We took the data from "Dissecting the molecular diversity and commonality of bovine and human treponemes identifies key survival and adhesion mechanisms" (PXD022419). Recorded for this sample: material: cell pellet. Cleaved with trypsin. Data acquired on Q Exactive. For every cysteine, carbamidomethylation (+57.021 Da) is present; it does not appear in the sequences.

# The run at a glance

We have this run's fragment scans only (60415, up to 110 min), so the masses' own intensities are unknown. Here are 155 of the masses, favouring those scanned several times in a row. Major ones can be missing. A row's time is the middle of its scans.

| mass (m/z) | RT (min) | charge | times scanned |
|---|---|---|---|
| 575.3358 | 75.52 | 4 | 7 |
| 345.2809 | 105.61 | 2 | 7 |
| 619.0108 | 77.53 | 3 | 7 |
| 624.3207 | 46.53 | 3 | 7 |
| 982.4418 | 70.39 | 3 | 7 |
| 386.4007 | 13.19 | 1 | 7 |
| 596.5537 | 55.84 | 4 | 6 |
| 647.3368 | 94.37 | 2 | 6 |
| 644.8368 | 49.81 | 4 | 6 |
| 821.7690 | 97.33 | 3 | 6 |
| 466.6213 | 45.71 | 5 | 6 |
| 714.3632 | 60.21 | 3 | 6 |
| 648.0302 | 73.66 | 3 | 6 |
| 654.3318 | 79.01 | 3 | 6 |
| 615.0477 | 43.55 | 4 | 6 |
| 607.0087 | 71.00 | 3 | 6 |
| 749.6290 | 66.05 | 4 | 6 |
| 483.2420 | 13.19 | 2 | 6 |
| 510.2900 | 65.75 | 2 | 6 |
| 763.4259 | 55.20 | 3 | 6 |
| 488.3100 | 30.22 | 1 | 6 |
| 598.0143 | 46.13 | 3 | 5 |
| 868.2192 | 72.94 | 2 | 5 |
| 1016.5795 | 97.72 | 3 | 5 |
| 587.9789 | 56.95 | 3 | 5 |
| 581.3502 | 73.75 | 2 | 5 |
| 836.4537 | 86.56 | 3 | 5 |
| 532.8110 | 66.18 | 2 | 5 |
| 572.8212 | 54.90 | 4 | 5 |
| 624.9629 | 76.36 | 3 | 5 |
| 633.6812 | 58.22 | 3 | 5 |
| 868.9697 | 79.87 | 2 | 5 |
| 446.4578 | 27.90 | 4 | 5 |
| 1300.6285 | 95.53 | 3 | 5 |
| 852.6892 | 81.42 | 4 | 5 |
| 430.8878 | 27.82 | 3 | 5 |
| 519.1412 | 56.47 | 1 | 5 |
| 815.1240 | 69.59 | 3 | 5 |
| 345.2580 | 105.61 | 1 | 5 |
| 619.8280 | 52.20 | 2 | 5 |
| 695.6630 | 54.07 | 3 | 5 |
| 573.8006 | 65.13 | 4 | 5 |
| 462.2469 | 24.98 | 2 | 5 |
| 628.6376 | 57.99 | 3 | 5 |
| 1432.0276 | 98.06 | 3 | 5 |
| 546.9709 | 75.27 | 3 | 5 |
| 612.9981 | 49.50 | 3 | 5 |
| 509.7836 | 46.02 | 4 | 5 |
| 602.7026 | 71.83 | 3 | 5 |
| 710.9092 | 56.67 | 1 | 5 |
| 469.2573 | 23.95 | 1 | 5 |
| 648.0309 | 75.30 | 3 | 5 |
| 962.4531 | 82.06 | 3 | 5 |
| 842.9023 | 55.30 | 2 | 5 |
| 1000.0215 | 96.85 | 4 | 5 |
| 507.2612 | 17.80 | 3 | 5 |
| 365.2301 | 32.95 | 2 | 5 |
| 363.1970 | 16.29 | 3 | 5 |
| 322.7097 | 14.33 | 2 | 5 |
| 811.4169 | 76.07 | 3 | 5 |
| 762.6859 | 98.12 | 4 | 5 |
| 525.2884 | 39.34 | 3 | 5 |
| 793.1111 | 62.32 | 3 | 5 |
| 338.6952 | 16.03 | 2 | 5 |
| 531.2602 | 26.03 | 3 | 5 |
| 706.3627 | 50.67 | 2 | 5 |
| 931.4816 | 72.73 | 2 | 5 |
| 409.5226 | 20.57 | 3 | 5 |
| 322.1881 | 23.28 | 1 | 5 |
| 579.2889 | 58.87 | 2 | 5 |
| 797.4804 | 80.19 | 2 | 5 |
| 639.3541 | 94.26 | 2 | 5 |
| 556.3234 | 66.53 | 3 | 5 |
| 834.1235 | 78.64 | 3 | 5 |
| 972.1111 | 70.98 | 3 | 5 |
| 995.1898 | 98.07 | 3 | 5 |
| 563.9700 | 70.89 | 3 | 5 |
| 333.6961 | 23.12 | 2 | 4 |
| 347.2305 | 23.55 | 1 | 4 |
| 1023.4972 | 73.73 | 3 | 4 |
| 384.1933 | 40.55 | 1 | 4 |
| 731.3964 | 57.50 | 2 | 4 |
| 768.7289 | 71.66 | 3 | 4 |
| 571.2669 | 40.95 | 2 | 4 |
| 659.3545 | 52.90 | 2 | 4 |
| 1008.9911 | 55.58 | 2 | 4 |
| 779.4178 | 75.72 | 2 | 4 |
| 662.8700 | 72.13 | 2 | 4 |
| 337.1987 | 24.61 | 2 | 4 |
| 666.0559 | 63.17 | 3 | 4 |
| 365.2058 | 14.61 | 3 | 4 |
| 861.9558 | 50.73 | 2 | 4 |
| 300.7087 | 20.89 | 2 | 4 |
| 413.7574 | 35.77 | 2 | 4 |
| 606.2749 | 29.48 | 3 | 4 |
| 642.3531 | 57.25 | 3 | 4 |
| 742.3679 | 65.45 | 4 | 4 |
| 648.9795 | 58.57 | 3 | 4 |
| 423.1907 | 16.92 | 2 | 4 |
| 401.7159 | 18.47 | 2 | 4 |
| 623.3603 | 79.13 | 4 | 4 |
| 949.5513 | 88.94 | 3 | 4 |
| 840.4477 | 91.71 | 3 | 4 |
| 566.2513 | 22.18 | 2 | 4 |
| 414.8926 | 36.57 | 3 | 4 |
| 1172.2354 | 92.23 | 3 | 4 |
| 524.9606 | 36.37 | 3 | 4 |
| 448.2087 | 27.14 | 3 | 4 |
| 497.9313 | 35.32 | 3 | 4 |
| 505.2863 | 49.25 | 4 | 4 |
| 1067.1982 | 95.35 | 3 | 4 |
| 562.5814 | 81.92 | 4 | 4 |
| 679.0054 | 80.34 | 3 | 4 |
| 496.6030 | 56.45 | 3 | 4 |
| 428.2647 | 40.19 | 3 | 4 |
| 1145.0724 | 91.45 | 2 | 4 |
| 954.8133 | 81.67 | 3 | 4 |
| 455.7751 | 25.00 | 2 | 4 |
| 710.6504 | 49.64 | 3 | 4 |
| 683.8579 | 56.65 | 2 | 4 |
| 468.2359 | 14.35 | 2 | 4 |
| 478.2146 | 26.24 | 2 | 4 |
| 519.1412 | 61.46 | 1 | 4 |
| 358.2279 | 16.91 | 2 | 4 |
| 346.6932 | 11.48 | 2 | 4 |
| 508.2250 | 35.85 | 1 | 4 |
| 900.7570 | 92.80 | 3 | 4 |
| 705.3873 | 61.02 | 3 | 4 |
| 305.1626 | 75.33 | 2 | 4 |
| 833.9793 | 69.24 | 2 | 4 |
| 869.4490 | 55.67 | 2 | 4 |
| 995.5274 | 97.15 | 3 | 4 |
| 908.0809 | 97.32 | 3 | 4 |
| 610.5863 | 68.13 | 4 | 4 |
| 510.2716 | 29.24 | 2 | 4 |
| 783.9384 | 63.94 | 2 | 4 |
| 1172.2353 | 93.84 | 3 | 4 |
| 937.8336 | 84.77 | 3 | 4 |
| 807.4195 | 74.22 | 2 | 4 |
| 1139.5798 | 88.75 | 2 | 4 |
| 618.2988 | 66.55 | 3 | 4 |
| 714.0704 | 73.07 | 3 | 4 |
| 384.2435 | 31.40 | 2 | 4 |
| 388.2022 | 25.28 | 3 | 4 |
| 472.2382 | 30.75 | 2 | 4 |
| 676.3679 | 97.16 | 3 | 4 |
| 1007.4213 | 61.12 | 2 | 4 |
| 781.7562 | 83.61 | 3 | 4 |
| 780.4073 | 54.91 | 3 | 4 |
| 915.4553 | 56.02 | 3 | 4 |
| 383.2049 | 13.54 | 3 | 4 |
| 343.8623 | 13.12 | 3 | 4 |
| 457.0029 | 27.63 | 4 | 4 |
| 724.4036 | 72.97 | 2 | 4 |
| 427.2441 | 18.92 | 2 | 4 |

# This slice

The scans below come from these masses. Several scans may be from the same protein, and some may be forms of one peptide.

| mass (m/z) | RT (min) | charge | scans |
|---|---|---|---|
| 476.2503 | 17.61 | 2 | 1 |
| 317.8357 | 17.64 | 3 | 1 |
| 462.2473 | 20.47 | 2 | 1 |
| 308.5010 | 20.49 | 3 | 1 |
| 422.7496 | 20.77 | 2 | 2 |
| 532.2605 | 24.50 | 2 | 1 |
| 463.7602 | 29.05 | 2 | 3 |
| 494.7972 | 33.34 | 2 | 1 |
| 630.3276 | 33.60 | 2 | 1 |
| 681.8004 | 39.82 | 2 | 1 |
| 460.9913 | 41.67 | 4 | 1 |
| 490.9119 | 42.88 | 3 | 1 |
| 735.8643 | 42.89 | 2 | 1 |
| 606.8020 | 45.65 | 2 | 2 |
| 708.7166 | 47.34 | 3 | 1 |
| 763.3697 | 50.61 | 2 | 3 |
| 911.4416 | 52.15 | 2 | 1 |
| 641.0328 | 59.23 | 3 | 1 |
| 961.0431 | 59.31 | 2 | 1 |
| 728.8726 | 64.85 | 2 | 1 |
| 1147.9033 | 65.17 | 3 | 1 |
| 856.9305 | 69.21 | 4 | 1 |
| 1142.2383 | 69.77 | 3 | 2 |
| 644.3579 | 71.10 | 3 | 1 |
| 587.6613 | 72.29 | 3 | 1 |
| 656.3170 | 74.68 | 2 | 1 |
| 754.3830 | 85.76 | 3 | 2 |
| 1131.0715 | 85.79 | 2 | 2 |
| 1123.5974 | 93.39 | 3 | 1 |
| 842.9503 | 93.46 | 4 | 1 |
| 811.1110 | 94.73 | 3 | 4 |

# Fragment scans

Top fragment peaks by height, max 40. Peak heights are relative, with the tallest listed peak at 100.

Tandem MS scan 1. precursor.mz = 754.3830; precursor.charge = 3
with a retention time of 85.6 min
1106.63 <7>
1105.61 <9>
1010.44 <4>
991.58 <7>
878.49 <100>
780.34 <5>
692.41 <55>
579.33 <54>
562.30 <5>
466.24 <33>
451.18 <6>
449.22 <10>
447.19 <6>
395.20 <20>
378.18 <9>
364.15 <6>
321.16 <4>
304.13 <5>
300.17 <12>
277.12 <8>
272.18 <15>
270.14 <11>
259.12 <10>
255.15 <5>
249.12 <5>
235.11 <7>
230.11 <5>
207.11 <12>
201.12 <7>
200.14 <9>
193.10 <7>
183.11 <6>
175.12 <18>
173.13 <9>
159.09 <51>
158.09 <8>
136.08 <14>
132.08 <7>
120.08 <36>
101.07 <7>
Peptide: ISSFETDFTQNIWLLAGYR, confident
What each peak is:
Q immonium 101.07
F immonium 120.08
Y immonium 136.08
y1-NH3 158.09
W immonium 159.09
a2 173.13
y1 175.12
b2-H2O 183.11
b2 201.12
SF-CO internal 207.11
TQ internal 230.11
SF internal 235.11
FT internal 249.12
b3-H2O 270.14
IW-CO internal 272.18
FE internal 277.12
IW internal 300.17
y2-NH3 321.16
SFE internal 364.15
y3-NH3 378.18
y3 395.20
y4-NH3 449.22
SSFE internal 451.18
y4 466.24
y5-NH3 562.30
y5 579.33
y6 692.41
b7 780.34
y7 878.49
y8 991.58

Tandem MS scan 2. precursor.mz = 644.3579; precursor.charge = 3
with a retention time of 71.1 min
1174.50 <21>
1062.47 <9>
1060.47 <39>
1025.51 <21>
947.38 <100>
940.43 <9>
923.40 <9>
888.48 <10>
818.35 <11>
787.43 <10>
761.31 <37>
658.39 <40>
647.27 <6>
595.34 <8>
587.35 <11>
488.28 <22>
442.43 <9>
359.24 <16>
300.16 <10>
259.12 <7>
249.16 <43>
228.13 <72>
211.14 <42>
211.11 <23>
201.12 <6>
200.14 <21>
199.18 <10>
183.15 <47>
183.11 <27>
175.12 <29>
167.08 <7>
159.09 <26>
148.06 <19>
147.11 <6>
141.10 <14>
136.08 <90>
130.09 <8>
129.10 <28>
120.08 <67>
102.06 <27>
Peptide: YIPIIGVDATTEAVEAIR, fairly confident
What each peak is:
E immonium 102.06
Y immonium 136.08
y1 175.12
a2 249.16
EAV internal 300.16
y3 359.24
y4 488.28
y5 587.35
PIIGVD internal 595.34
y6 658.39
y7 787.43
y8 888.48

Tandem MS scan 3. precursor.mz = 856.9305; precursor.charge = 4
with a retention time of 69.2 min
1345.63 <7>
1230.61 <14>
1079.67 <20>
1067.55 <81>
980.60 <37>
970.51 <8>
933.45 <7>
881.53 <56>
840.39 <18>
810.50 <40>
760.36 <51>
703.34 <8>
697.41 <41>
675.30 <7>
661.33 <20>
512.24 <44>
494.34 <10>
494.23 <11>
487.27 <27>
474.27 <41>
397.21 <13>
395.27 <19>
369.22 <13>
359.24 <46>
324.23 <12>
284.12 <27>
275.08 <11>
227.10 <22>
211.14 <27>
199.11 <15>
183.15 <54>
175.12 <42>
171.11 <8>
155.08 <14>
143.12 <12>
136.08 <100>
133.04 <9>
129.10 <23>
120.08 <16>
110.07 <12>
Peptide: KMNIPIIAVVDTNCNPEGIDYPIPGNDDAIR, confident
What each peak is:
C(cam) immonium 133.04
Y immonium 136.08
AV-CO internal 143.12
PG internal 155.08
AV internal 171.11
y1 175.12
IP-CO internal 183.15
PE-CO internal 199.11
IP internal 211.14
PE internal 227.10
NC internal 275.08
PEG internal 284.12
IPI internal 324.23
y3 359.24
PIIA internal 395.27
PEGI internal 397.21
y4 474.27
b4 487.27
PIIAV internal 494.34
PEGID internal 512.24
b6 697.41
y6 703.34
y7 760.36
b7 810.50
y8-NH3 840.39
b8 881.53
y9 970.51
b9 980.60
y10 1067.55
b10 1079.67
y11 1230.61
y12 1345.63

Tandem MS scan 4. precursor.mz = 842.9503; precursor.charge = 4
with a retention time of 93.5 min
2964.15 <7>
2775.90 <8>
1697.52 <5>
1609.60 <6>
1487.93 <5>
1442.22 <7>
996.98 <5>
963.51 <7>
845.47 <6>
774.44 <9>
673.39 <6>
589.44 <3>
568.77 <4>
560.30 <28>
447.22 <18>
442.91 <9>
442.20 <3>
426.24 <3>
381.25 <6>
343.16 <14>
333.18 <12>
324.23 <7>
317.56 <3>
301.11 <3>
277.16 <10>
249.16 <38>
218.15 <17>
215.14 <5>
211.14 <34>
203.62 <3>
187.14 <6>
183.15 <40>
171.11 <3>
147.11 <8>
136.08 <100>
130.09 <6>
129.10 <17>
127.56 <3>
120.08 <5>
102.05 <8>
Peptide: YIPIIGVDATTEAVEAIRDGYLYATILNDAK, fairly confident
What each peak is:
E immonium 102.05
y1-H2O 129.10
y1-NH3 130.09
Y immonium 136.08
y1 147.11
IG internal 171.11
IP-CO internal 183.15
TI-CO internal 187.14
IP internal 211.14
TI internal 215.14
y2 218.15
a2 249.16
b2 277.16
NDA internal 301.11
IPI internal 324.23
y3 333.18
LND internal 343.16
PIIG internal 381.25
y4 447.22
y5 560.30
y6 673.39
y7 774.44
y8 845.47
y17(2+) 963.51

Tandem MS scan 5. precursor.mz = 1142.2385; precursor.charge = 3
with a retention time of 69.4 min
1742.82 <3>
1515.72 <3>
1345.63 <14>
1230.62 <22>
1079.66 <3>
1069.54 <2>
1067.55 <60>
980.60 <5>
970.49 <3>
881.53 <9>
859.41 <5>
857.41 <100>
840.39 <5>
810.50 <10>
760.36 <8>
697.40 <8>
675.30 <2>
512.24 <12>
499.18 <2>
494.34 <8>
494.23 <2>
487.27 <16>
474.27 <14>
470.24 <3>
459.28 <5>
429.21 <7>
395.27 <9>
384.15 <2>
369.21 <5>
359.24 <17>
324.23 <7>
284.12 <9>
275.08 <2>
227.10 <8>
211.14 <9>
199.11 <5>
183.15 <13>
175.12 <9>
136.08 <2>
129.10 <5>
Same neutral mass as scan 3, in a different charge state and at about the same time. Shared peaks include that scan's y1, y3, y4, y7, y9, y10, y11 and y12.
Peptide: KMNIPIIAVVDTNCNPEGIDYPIPGNDDAIR, confident
What each peak is:
Y immonium 136.08
y1 175.12
IP-CO internal 183.15
PE-CO internal 199.11
IP internal 211.14
PE internal 227.10
NC internal 275.08
PEG internal 284.12
IPI internal 324.23
y3 359.24
PGND internal 384.15
PIIA internal 395.27
y8(2+) 429.21
a4 459.28
b4-NH3 470.24
y4 474.27
b4 487.27
PIIAV internal 494.34
PGNDD internal 499.18
PEGID internal 512.24
PEGIDY internal 675.30
b6 697.40
y7 760.36
b7 810.50
y8-NH3 840.39
y8 857.41
b8 881.53
y9 970.49
b9 980.60
y10 1067.55
b10 1079.66
y11 1230.62
y12 1345.63
y14 1515.72

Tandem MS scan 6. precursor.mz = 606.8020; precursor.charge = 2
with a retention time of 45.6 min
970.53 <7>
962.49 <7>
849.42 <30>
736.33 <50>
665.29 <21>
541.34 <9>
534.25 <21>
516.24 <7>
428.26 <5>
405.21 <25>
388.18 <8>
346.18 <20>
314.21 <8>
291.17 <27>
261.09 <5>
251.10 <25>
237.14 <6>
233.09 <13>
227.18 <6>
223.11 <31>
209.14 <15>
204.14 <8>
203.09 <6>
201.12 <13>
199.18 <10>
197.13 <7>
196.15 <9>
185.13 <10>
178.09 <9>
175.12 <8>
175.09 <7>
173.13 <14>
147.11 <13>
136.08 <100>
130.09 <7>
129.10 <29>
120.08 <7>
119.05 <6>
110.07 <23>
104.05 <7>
Peptide: YSILAMENSGK, confident
What each peak is:
M immonium 104.05
y1-H2O 129.10
y1-NH3 130.09
Y immonium 136.08
y1 147.11
SI-CO internal 173.13
AM-CO internal 175.09
LA internal 185.13
IL-CO internal 199.18
SI internal 201.12
AM internal 203.09
y2 204.14
a2 223.11
IL internal 227.18
b2-H2O 233.09
b2 251.10
ME internal 261.09
y3 291.17
SIL internal 314.21
b3-H2O 346.18
y4-NH3 388.18
y4 405.21
y5-H2O 516.24
y5 534.25
y6 665.29
y7 736.33
y8 849.42
y9 962.49

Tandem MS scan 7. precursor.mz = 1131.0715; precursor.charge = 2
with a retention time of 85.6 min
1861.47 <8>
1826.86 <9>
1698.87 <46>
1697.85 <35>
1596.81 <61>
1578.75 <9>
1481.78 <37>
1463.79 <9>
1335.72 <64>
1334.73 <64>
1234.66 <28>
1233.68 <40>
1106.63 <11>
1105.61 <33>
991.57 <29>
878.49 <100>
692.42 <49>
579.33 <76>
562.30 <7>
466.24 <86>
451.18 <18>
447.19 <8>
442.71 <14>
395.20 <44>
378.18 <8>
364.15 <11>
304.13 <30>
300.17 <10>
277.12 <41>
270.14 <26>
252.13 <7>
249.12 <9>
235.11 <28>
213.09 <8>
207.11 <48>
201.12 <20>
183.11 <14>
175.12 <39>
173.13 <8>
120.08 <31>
The same neutral mass as scan 1, in a different charge state and at about the same time. The peaks in common include that scan's b2, y1, y3, y4, y5, y6, y7 and y8.
Peptide: ISSFETDFTQNIWLLAGYR, confident
What each peak is:
a2 173.13
y1 175.12
b2-H2O 183.11
b2 201.12
SF-CO internal 207.11
SF internal 235.11
FT internal 249.12
b3-H2O 270.14
FE internal 277.12
IW internal 300.17
SFE internal 364.15
y3-NH3 378.18
y3 395.20
SSFE internal 451.18
y4 466.24
y5-NH3 562.30
y5 579.33
y6 692.42
y7 878.49
y8 991.57
y9 1105.61
y10 1233.68
y11 1334.73
y12-H2O 1463.79
y12 1481.78
y13 1596.81
y14 1697.85
y14 iso1 1698.87

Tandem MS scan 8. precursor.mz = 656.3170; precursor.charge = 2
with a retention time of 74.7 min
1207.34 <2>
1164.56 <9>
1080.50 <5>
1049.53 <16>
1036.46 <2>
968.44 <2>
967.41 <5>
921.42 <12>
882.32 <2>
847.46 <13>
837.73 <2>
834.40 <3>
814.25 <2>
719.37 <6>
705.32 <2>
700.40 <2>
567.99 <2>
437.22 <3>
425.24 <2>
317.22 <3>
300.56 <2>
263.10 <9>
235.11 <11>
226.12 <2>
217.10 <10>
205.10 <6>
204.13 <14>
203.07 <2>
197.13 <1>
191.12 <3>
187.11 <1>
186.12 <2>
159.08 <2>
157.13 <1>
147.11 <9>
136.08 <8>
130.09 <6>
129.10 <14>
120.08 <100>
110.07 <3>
Peptide: not identified

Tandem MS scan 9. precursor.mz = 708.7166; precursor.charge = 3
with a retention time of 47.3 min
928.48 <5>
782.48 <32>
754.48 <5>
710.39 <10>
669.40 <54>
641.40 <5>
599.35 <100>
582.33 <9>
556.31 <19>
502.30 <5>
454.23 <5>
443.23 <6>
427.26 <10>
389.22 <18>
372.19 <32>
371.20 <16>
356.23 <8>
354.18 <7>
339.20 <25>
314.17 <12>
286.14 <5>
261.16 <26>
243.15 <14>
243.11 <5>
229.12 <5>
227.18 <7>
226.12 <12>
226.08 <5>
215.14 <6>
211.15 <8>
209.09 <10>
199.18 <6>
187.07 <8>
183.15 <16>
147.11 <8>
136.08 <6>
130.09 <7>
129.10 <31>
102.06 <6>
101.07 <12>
Peptide: NKAELLILDGENSQPIQNK, confident
What each peak is:
Q immonium 101.07
E immonium 102.06
y1-H2O 129.10
y1-NH3 130.09
y1 147.11
PI-CO internal 183.15
GE internal 187.07
LL-CO internal 199.18
PI internal 211.15
b2-NH3 226.12
LL internal 227.18
LD internal 229.12
QN internal 243.11
b2 243.15
y2 261.16
LDG internal 286.14
AEL internal 314.17
QPI internal 339.20
y3-H2O 371.20
y3-NH3 372.19
y3 389.22
AELL internal 427.26
b4 443.23
y4 502.30
b5 556.31
y5-NH3 582.33
y5 599.35
a6 641.40
b6 669.40
y6-NH3 710.39
a7 754.48
b7 782.48
y8 928.48

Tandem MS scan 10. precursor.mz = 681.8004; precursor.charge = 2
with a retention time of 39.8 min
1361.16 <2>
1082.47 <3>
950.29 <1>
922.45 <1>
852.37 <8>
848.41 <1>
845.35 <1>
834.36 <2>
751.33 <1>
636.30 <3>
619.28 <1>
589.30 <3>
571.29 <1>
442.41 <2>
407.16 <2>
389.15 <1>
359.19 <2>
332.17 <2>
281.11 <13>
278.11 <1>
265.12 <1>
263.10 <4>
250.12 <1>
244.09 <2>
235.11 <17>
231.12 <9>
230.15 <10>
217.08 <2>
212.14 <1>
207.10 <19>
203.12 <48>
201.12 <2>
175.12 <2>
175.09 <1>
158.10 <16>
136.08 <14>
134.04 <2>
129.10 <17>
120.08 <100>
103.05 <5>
Peptide: MVTKENYTDFD, confident
What each peak is:
F immonium 120.08
y1 134.04
Y immonium 136.08
VT internal 201.12
a2 203.12
TK-H2O internal 212.14
TD internal 217.08
TK internal 230.15
b2 231.12
EN internal 244.09
NY-CO internal 250.12
y2-H2O 263.10
YT internal 265.12
NY internal 278.11
y2 281.11
b3 332.17
TKE internal 359.19
ENY internal 407.16
b5-H2O 571.29
b5 589.30
b7-H2O 848.41
b9 1082.47

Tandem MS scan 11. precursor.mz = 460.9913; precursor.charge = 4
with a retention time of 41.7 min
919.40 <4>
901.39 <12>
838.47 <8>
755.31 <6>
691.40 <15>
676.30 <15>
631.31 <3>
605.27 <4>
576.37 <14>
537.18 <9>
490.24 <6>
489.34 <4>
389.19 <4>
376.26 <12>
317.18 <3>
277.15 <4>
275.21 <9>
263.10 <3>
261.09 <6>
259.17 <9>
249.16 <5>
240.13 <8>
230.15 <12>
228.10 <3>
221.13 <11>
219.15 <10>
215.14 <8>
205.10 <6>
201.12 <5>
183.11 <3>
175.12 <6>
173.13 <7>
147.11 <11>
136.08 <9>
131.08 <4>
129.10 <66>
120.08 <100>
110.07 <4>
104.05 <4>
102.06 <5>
Peptide: IEKMEVDGTFDSLTKK, confident
What each peak is:
E immonium 102.06
M immonium 104.05
F immonium 120.08
y1-H2O 129.10
y1 147.11
SL-CO internal 173.13
SL-H2O internal 183.11
SL internal 201.12
a2 215.14
TK internal 230.15
ME internal 261.09
FD internal 263.10
y2 275.21
y3 376.26
EKM internal 389.19
y4 489.34
y5 576.37
b5 631.31
y6 691.40
y7 838.47

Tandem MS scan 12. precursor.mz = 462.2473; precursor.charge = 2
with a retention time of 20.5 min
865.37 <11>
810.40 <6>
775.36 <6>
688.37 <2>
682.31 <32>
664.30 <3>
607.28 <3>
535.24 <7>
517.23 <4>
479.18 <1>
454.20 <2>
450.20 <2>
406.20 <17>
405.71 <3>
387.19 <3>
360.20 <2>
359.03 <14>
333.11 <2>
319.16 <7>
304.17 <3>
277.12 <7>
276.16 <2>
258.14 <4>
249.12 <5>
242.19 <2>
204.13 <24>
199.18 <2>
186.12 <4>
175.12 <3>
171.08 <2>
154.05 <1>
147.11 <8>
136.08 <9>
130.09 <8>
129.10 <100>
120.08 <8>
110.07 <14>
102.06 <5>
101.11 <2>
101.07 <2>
Peptide: IKFESDGK, confident
What each peak is:
K immonium 101.11
E immonium 102.06
F immonium 120.08
y1-H2O 129.10
y1-NH3 130.09
y1 147.11
y2-H2O 186.12
y2 204.13
b2 242.19
y3 319.16
y7(2+) 405.71
y4 406.20
FESD internal 479.18
y5-H2O 517.23
y5 535.24
y6-H2O 664.30
y6 682.31
y7 810.40

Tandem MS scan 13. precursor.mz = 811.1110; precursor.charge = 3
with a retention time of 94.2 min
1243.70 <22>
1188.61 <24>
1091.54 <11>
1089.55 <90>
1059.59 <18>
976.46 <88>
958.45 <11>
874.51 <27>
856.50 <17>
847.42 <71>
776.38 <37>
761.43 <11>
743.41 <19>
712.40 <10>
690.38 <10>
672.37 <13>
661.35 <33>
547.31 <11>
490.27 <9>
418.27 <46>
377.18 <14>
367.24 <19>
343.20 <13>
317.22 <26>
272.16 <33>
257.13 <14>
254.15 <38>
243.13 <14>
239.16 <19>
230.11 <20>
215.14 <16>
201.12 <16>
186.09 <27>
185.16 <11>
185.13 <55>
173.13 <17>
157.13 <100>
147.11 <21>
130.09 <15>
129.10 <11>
Peptide: AISLFTQIIANAVIEADNETGLK, confident
What each peak is:
y1-H2O 129.10
y1-NH3 130.09
y1 147.11
a2 157.13
b2 185.13
AN internal 186.09
y4-NH3(2+) 201.12
IE-CO internal 215.14
TQ internal 230.11
IE internal 243.13
b3-H2O 254.15
ANA internal 257.13
b3 272.16
y3 317.22
TQI internal 343.20
b4-H2O 367.24
FTQ internal 377.18
y4 418.27
LFTQ internal 490.27
y5 547.31
y6 661.35
b7-H2O 743.41
b7 761.43
y7 776.38
y8 847.42
b8-H2O 856.50
b8 874.51
y9-H2O 958.45
y9 976.46
y10 1089.55
y11 1188.61
b12 1243.70

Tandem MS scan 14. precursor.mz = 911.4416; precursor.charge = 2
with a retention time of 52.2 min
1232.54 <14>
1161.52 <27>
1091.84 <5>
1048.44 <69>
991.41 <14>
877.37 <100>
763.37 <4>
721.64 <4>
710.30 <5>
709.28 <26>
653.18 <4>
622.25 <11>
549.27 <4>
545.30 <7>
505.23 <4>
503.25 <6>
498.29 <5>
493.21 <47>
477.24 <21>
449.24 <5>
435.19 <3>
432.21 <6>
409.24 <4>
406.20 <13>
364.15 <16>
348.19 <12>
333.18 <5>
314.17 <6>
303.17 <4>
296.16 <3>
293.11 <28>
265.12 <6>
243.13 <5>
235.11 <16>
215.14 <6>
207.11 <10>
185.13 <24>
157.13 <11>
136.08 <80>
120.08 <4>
Peptide: LAYELALGNPASECGEK, confident
What each peak is:
Y immonium 136.08
a2 157.13
b2 185.13
AY-CO internal 207.11
EL-CO internal 215.14
AY internal 235.11
EL internal 243.13
YE-CO internal 265.12
YE internal 293.11
ELA-H2O internal 296.16
ELA internal 314.17
y3 333.18
b3 348.19
AYE internal 364.15
YEL internal 406.20
a4 449.24
b4 477.24
y4 493.21
y5 622.25
y6 709.28
y8 877.37
y9 991.41
y10 1048.44
y11 1161.52
y12 1232.54

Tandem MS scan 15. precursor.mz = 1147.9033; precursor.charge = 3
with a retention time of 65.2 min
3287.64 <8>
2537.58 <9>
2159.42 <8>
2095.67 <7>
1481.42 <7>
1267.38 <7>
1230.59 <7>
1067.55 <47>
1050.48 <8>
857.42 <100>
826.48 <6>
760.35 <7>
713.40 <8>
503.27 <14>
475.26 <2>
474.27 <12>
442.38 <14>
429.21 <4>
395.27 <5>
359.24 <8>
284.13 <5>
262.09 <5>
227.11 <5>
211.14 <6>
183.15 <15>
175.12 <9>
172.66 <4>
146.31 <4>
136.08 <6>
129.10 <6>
Peptide: KM(+15.99)NIPIIAVVDTNCNPEGIDYPIPGNDDAIR isolated at M+1, fairly confident
What each peak is:
Y immonium 136.08
y1 175.12
IP-CO internal 183.15
IP internal 211.14
M(+15.99)N internal 262.09
PEG internal 284.13
y3 359.24
y8(2+) 429.21
y4 474.27
b4 503.27
b6 713.40
y7 760.35
b7 826.48
y8 857.42
y10 1067.55
y11 1230.59

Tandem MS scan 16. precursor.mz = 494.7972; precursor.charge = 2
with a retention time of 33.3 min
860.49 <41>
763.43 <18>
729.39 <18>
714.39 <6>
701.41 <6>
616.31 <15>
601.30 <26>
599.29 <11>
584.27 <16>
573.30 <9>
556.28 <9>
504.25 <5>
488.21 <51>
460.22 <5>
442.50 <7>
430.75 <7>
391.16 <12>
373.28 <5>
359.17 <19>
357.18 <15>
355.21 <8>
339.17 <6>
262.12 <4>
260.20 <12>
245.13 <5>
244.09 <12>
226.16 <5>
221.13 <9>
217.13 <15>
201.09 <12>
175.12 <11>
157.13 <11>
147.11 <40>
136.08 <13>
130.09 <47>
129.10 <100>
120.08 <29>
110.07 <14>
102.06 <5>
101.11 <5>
Peptide: KPFNELIK, confident
What each peak is:
a1 101.11
E immonium 102.06
F immonium 120.08
y1-H2O 129.10
y1-NH3 130.09
y1 147.11
b2 226.16
y2 260.20
NEL-H2O internal 339.17
b3-H2O 355.21
NEL internal 357.18
PFN internal 359.17
y3 373.28
FNE internal 391.16
y7(2+) 430.75
PFNE internal 488.21
FNEL internal 504.25
b5-NH3 599.29
PFNEL internal 601.30
b5 616.31
PFNELI internal 714.39
b6 729.39
y6 763.43
y7 860.49

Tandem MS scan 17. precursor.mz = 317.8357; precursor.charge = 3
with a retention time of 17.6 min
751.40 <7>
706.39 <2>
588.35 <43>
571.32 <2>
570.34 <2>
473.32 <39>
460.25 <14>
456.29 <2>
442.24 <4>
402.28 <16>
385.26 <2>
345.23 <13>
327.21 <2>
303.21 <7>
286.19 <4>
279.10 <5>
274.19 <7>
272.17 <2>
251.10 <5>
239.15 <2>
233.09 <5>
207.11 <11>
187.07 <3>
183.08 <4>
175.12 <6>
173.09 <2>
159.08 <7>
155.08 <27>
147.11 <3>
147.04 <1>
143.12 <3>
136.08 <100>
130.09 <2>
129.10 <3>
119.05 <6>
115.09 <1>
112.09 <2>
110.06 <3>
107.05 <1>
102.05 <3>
Peptide: EAYDAVRK, confident
What each peak is:
a1 102.05
R-NH3 immonium 112.09
y1-H2O 129.10
y1-NH3 130.09
Y immonium 136.08
y1 147.11
DA-CO internal 159.08
a2 173.09
b2-H2O 183.08
DA internal 187.07
YD-CO internal 251.10
YD internal 279.10
y2-NH3 286.19
y2 303.21
AVR internal 327.21
y3-NH3 385.26
y3 402.28
DAVR internal 442.24
y4-NH3 456.29
y4 473.32
y5-H2O 570.34
y5-NH3 571.32
y5 588.35

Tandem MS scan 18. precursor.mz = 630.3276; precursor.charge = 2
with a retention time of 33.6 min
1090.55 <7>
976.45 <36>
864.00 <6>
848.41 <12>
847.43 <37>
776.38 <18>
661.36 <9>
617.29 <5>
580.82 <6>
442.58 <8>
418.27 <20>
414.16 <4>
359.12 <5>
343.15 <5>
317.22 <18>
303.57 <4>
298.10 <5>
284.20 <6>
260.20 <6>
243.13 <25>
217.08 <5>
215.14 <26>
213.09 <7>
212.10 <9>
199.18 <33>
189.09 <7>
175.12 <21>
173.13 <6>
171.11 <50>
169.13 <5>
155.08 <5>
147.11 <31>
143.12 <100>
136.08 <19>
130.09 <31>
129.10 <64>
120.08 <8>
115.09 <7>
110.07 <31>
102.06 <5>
Relative to scan 13, the neutral mass is about 1171.67 Da lighter. Shared peaks include scan 13's y1, y3, y4, y6, y7, y8 and y9.
Peptide: AVIEADNETGLK, confident
What each peak is:
E immonium 102.06
y1-H2O 129.10
y1-NH3 130.09
a2 143.12
y1 147.11
b2 171.11
IE-CO internal 215.14
IE internal 243.13
y2 260.20
b3 284.20
y3 317.22
DNE internal 359.12
y4 418.27
y6 661.36
y7 776.38
y8 847.43
y9 976.45

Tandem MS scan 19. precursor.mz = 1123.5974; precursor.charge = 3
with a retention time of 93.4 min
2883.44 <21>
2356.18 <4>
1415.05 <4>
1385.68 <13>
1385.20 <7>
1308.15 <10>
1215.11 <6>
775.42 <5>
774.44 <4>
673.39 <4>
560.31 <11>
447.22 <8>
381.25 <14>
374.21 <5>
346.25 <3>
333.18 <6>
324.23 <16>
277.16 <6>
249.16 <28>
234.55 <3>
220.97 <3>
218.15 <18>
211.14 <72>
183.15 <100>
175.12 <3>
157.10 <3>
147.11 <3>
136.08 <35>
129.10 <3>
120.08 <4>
The same neutral mass as scan 4, in a different charge state and at about the same time. The peaks in common include that scan's b2, y1, y2, y3, y4, y5, y6 and y7.
Peptide: YIPIIGVDATTEAVEAIRDGYLYATILNDAK, fairly confident
What each peak is:
y1-H2O 129.10
Y immonium 136.08
y1 147.11
y2 218.15
a2 249.16
b2 277.16
IPI internal 324.23
y3 333.18
b3 374.21
PIIG internal 381.25
y4 447.22
y5 560.31
y6 673.39
y7 774.44
y26(2+) 1385.20

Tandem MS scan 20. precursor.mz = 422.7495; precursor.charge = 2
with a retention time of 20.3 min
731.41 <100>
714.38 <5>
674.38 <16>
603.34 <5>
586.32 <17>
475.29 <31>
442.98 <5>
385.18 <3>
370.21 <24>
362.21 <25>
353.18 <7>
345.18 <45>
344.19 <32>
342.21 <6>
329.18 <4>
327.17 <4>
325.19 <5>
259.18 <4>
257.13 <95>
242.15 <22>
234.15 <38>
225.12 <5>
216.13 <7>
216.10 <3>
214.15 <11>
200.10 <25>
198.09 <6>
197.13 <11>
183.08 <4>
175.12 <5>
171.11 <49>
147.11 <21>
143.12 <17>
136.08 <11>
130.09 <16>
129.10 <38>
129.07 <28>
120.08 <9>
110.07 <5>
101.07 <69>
Peptide: IGAQIQSK, confident
What each peak is:
GA internal 129.07
y1-H2O 129.10
y1-NH3 130.09
a2 143.12
y1 147.11
b2 171.11
QS-H2O internal 198.09
AQ internal 200.10
a3 214.15
QS internal 216.10
y2-H2O 216.13
y2 234.15
b3 242.15
GAQ internal 257.13
y6-NH3(2+) 329.18
a4 342.21
y3-H2O 344.19
y3-NH3 345.18
b4-NH3 353.18
y3 362.21
b4 370.21
y4 475.29
y5-NH3 586.32
y5 603.34
y6 674.38
y7-NH3 714.38
y7 731.41

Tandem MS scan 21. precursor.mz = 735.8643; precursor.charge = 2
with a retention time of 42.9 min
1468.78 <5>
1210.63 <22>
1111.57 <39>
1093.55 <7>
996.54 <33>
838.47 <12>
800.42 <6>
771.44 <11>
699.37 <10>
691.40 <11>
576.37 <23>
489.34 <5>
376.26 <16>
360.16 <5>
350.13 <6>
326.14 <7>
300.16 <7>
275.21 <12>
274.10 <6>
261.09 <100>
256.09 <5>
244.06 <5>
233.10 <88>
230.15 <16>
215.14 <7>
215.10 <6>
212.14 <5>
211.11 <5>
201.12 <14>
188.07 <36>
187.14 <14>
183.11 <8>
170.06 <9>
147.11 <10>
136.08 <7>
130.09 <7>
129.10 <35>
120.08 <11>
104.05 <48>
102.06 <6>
Against scan 11, the neutral mass is about 370.22 Da lighter. Shared peaks include that scan's y1, y2, y3, y4, y5, y6 and y7. Moved by the same mass: that scan's b5 to 261.09 (b2 here).
Peptide: MEVDGTFDSLTKK, confident
What each peak is:
E immonium 102.06
M immonium 104.05
F immonium 120.08
y1-H2O 129.10
y1-NH3 130.09
y1 147.11
SL-H2O internal 183.11
LT-CO internal 187.14
SL internal 201.12
TK-H2O internal 212.14
VD internal 215.10
LT internal 215.14
TK internal 230.15
a2 233.10
DGT-H2O internal 256.09
b2 261.09
DGT internal 274.10
y2 275.21
FDS internal 350.13
b3 360.16
y3 376.26
y4 489.34
y5 576.37
y6 691.40
y7 838.47
y9 996.54
y10-H2O 1093.55
y10 1111.57
y11 1210.63

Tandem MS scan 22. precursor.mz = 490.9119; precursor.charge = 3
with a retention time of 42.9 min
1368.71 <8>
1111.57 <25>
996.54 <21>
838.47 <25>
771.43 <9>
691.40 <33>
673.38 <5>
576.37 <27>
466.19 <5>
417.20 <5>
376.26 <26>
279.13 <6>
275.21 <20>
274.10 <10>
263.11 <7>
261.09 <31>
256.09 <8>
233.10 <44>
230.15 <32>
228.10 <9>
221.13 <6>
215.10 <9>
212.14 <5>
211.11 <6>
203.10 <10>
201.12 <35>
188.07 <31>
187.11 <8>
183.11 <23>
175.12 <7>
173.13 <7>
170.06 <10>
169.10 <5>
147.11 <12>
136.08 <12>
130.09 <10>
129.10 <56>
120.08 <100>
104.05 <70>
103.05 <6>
Same neutral mass as scan 21, at another charge and at about the same time. The peaks in common include scan 21's y1, y2, y3, y5, y6, y7, y9 and y10.
Peptide: MEVDGTFDSLTKK, confident
What each peak is:
M immonium 104.05
F immonium 120.08
y1-H2O 129.10
y1-NH3 130.09
y1 147.11
SL-CO internal 173.13
SL-H2O internal 183.11
VD-CO internal 187.11
SL internal 201.12
TK-H2O internal 212.14
VD internal 215.10
TK internal 230.15
a2 233.10
DGT-H2O internal 256.09
b2 261.09
FD internal 263.11
DGT internal 274.10
y2 275.21
y3 376.26
DSLT internal 417.20
y5 576.37
y6 691.40
y7 838.47
y9 996.54
y10 1111.57

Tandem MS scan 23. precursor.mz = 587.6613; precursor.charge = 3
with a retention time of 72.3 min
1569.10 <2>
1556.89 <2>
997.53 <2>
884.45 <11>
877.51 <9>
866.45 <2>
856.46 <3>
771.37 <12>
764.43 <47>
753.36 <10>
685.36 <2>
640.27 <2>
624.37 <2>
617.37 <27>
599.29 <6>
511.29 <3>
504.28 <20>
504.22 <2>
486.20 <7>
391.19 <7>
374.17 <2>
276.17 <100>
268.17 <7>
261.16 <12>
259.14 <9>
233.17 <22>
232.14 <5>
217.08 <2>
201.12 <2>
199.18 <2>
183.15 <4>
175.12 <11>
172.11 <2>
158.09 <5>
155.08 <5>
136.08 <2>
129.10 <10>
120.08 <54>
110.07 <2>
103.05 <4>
Peptide: EMKDLPGIIFIIDTR, leaning; EMKDLPGILFIIDTR, doubtful
Leucine and isoleucine cannot be told apart here.
What each peak is (best match):
F immonium 120.08
PG internal 155.08
y1-NH3 158.09
y1 175.12
DT internal 217.08
IF-CO internal 233.17
y2-NH3 259.14
IF internal 261.16
LPG internal 268.17
y2 276.17
y3-NH3 374.17
y3 391.19
b4-H2O 486.20
b4 504.22
y4 504.28
b5-H2O 599.29
y5 617.37
b7-H2O 753.36
y6 764.43
b7 771.37
a8 856.46
b8-H2O 866.45
y7 877.51
b8 884.45
b9 997.53

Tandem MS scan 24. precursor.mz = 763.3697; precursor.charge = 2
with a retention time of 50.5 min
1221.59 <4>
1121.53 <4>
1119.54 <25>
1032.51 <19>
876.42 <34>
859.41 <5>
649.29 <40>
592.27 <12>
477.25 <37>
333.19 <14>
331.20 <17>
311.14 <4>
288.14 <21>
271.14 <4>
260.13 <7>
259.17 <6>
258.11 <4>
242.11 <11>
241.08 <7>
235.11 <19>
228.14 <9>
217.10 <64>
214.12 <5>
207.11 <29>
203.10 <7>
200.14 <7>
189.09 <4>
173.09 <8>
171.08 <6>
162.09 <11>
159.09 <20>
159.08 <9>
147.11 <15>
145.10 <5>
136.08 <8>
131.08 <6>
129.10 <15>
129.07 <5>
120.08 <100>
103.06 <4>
Peptide: FSATSGVNLGN(+0.98)GSWK, confident
What each peak is:
F immonium 120.08
y1-H2O 129.10
SA-CO internal 131.08
AT-CO internal 145.10
y1 147.11
SA internal 159.08
W immonium 159.09
TS-H2O internal 171.08
AT internal 173.09
TS internal 189.09
NL-CO internal 200.14
a2 207.11
VN internal 214.12
b2-H2O 217.10
NL internal 228.14
b2 235.11
SAT-H2O internal 242.11
SAT internal 260.13
GVN internal 271.14
b3-H2O 288.14
y2 333.19
y4 477.25
y5 592.27
y6 649.29
y8 876.42
y10 1032.51
y11 1119.54

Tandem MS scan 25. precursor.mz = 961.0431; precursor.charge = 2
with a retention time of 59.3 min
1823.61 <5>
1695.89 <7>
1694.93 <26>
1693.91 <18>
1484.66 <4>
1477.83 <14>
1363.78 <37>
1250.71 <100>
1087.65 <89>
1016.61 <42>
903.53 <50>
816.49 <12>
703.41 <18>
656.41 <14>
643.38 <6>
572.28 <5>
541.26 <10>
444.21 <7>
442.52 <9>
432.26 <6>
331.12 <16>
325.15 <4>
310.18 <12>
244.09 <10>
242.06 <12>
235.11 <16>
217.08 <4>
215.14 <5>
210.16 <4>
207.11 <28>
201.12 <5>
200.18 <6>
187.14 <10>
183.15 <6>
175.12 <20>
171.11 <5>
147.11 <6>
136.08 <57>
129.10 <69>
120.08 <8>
Peptide: KVSENLYALSLGTIGVTR, confident
What each peak is:
Y immonium 136.08
LG internal 171.11
y1 175.12
TI-CO internal 187.14
a2 200.18
LS internal 201.12
YA-CO internal 207.11
b2-H2O 210.16
TI internal 215.14
SE internal 217.08
YA internal 235.11
EN internal 244.09
SEN internal 331.12
y4 432.26
SENL internal 444.21
b5-NH3 541.26
y7 703.41
y8 816.49
y9 903.53
y10 1016.61
y11 1087.65
y12 1250.71
y13 1363.78
y14 1477.83
y16 1693.91

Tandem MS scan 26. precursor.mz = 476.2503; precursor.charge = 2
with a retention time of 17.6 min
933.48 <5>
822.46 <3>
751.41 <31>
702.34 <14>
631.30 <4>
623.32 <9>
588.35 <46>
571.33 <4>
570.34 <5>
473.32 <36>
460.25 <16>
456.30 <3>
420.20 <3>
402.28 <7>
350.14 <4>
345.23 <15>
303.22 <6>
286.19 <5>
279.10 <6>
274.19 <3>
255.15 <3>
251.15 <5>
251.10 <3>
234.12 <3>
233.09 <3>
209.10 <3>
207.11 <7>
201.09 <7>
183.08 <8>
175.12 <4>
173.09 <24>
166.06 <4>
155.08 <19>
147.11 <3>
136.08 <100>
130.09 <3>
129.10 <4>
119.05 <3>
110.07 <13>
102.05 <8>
Same neutral mass as scan 17, at another charge and at about the same time. Shared peaks include scan 17's y1, y2, y3, y4 and y5.
Peptide: EAYDAVRK, confident
What each peak is:
a1 102.05
y1-H2O 129.10
y1-NH3 130.09
Y immonium 136.08
y1 147.11
a2 173.09
b2-H2O 183.08
b2 201.09
YD-CO internal 251.10
YD internal 279.10
y2-NH3 286.19
y2 303.22
AYD internal 350.14
y3 402.28
y4-NH3 456.30
y4 473.32
y5-H2O 570.34
y5-NH3 571.33
y5 588.35
y6 751.41

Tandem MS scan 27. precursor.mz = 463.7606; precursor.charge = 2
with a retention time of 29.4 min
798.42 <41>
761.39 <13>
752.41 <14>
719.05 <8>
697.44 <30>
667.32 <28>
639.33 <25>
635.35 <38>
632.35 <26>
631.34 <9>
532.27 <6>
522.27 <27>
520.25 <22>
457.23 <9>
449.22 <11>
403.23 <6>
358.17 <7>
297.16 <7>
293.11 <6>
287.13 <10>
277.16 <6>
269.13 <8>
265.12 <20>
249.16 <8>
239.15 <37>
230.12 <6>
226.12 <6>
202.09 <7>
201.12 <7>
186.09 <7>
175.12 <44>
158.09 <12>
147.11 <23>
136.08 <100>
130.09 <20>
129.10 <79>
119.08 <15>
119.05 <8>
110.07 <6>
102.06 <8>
Peptide: KYIFAER, confident
What each peak is:
E immonium 102.06
Y immonium 136.08
y1-NH3 158.09
y1 175.12
y2-NH3 287.13
y3-NH3 358.17
y4 522.27
y5 635.35
y6 798.42

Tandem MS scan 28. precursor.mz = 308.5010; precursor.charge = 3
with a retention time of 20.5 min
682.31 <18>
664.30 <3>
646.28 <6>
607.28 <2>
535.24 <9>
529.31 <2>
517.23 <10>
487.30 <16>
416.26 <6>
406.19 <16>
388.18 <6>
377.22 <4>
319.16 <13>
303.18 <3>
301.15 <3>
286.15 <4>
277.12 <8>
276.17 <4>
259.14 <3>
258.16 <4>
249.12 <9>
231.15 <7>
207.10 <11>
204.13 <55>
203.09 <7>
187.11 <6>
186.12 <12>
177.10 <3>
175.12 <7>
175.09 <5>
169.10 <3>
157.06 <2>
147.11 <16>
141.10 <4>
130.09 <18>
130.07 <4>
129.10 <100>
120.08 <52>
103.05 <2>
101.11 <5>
Same neutral mass as scan 12, at another charge and at about the same time. The peaks in common include scan 12's y1, y2, y3, y4, y5 and y6.
Peptide: IKFESDGK, confident
What each peak is:
K immonium 101.11
F immonium 120.08
y1-H2O 129.10
y1-NH3 130.09
y1 147.11
b3-H2O(2+) 186.12
y2-NH3 187.11
y2 204.13
FE-CO internal 249.12
KF internal 276.17
FE internal 277.12
y3-H2O 301.15
y3 319.16
y4-H2O 388.18
y4 406.19
y5-H2O 517.23
y5 535.24
y6-H2O 664.30
y6 682.31

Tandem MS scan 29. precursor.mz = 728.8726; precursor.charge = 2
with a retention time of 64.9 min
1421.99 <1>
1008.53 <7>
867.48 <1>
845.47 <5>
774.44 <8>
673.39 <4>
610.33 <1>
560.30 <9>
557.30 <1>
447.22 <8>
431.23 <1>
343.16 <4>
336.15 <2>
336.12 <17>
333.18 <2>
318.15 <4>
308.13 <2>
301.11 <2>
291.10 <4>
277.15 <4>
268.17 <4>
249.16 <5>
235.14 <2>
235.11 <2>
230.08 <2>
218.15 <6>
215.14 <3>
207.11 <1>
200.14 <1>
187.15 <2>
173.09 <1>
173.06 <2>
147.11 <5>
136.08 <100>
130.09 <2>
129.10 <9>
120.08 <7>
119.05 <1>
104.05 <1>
Compared with scan 19, the neutral mass is about 1912.04 Da lighter. Recurring here: scan 19's y1, y2, y3, y4, y5, y6 and y7.
Peptide: DGYLYATILNDAK, confident
What each peak is:
y1-H2O 129.10
y1-NH3 130.09
Y immonium 136.08
y1 147.11
b2 173.06
AT internal 173.09
TI-CO internal 187.15
y2-H2O 200.14
YA-CO internal 207.11
TI internal 215.14
y2 218.15
ND internal 230.08
YA internal 235.11
YL-CO internal 249.16
YL internal 277.15
NDA internal 301.11
a3 308.13
YAT-H2O internal 318.15
y3 333.18
b3 336.12
YAT internal 336.15
LND internal 343.16
y4 447.22
y5 560.30
y6 673.39
y7 774.44
y8 845.47
y9 1008.53

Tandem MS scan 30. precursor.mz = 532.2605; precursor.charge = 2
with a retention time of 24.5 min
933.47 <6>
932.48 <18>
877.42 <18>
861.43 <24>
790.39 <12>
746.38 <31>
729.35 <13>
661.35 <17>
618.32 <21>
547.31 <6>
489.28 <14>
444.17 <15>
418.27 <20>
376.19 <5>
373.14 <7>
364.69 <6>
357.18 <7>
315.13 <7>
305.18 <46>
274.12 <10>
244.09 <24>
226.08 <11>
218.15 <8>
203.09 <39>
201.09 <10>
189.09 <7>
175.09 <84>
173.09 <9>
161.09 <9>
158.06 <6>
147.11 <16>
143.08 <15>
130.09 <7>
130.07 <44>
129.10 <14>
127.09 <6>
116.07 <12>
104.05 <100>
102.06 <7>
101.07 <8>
Peptide: MAAENEISAK, confident
What each peak is:
E immonium 102.06
M immonium 104.05
y1-H2O 129.10
y1-NH3 130.09
AA internal 143.08
y1 147.11
AE-CO internal 173.09
a2 175.09
AE internal 201.09
b2 203.09
y2 218.15
EN-H2O internal 226.08
EN internal 244.09
b3 274.12
y3 305.18
AEN internal 315.13
NEI internal 357.18
ENE internal 373.14
y4 418.27
AENE internal 444.17
y5 547.31
y6 661.35
y7 790.39
y8 861.43
y9 932.48
Probably mixed in: STMQELNSR (2+, m/z 533.26): b2 189.09, y3 376.19, y4 489.28, y5 618.32, y6 746.38, y7 877.42

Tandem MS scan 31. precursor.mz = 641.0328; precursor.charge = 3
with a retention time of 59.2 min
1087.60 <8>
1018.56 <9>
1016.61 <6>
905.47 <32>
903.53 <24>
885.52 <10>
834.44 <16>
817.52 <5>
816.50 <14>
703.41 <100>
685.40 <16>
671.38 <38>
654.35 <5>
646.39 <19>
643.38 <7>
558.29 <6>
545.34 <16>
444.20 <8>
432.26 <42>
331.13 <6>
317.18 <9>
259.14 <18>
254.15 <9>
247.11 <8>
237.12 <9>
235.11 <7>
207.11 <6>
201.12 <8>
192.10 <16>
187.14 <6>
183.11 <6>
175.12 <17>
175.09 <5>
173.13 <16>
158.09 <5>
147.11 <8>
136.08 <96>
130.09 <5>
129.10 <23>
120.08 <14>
The same neutral mass as scan 25, at another charge and at about the same time. Shared peaks include scan 25's y1, y4, y7, y8, y9 and y10.
Peptide: KVSENLYALSLGTIGVTR, confident
What each peak is:
Y immonium 136.08
y1-NH3 158.09
LS-CO internal 173.13
y1 175.12
LS-H2O internal 183.11
LS internal 201.12
YA-CO internal 207.11
YA internal 235.11
y2-NH3 259.14
SEN internal 331.13
y4 432.26
y5 545.34
b5 558.29
a6 643.38
y6 646.39
b6-NH3 654.35
b6 671.38
y7-H2O 685.40
y7 703.41
y8 816.50
b7 834.44
y9-H2O 885.52
y9 903.53
b8 905.47
y10 1016.61
b9 1018.56

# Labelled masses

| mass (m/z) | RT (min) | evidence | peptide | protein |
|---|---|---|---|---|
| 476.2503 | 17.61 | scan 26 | EAYDAVRK | rpsB |
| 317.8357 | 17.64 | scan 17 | EAYDAVRK | rpsB |
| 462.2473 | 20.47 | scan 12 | IKFESDGK | META domain-containing protein (A0A0B7GWS9) |
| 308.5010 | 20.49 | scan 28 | IKFESDGK | META domain-containing protein (A0A0B7GWS9) |
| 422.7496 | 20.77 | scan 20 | IGAQIQSK | Nitroreductase (A0A0B7GQ26) |
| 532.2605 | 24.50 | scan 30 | MAAENEISAK | META domain-containing protein (A0A0B7GWS9) |
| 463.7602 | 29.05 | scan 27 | KYIFAER | rpsB |
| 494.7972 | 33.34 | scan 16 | KPFNELIK | Nitroreductase (A0A0B7GQ26) |
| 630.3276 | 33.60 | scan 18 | AVIEADNETGLK | rpsB |
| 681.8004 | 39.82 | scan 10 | MVTKENYTDFD | mglB |
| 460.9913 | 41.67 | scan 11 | IEKMEVDGTFDSLTKK | rpsB |
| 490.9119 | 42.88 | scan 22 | MEVDGTFDSLTKK | rpsB |
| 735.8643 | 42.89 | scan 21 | MEVDGTFDSLTKK | rpsB |
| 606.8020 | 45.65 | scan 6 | YSILAMENSGK | mglB |
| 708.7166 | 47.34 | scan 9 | NKAELLILDGENSQPIQNK | mglB |
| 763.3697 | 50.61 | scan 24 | FSATSGVNLGN(+0.98)GSWK | META domain-containing protein (A0A0B7GWS9) |
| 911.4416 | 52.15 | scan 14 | LAYELALGNPASECGEK | mglB |
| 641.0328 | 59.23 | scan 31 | KVSENLYALSLGTIGVTR | META domain-containing protein (A0A0B7GWS9) |
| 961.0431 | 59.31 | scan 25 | KVSENLYALSLGTIGVTR | META domain-containing protein (A0A0B7GWS9) |
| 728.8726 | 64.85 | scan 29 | DGYLYATILNDAK | mglB |
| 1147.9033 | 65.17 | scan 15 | KM(+15.99)NIPIIAVVDTNCNPEGIDYPIPGNDDAIR isolated at M+1 | rpsB |
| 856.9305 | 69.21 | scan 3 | KMNIPIIAVVDTNCNPEGIDYPIPGNDDAIR | rpsB |
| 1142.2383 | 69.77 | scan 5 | KMNIPIIAVVDTNCNPEGIDYPIPGNDDAIR | rpsB |
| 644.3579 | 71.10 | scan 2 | YIPIIGVDATTEAVEAIR | mglB |
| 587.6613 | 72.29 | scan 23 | EMKDLPGIIFIIDTR (I or L uncertain) | rpsB |
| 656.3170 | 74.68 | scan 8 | unknown | - |
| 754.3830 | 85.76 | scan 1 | ISSFETDFTQNIWLLAGYR | META domain-containing protein (A0A0B7GWS9) |
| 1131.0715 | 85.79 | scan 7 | ISSFETDFTQNIWLLAGYR | META domain-containing protein (A0A0B7GWS9) |
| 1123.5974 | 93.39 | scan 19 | YIPIIGVDATTEAVEAIRDGYLYATILNDAK | mglB |
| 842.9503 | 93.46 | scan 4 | YIPIIGVDATTEAVEAIRDGYLYATILNDAK | mglB |
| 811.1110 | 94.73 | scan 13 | AISLFTQIIANAVIEADNETGLK | rpsB |

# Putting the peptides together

- Scans 1, 7, 12, 24, 25, 28, 30 and 31: 5 peptides of META domain-containing protein (FUT82_14240, A0A0B7GWS9, Treponema phagedenis). These scans cover residues 35-53, 71-93 and 97-124 of its 168 residues.
- Scans 2, 4, 6, 9, 10, 14, 19 and 29: 7 peptides of D-galactose/methyl-galactoside binding periplasmic protein MglB (mglB, A0A0B7GP39, Treponema phagedenis). These scans cover residues 55-73, 184-194, 255-285, 294-310 and 323-333 of its 333 residues.
- Scans 3, 5, 11, 13, 15, 17, 18, 21, 22, 23, 26 and 27: 8 peptides of Small ribosomal subunit protein uS2 (rpsB, A0A0B7GX46, Treponema phagedenis). These scans cover residues 29-35, 52-59, 117-132, 153-167 and 178-231 of its 292 residues.
- Scans 16 and 20: 2 peptides of Nitroreductase (FUT82_13830, A0A0B7GQ26, Treponema phagedenis). These scans cover residues 91-98 and 165-172 of its 175 residues.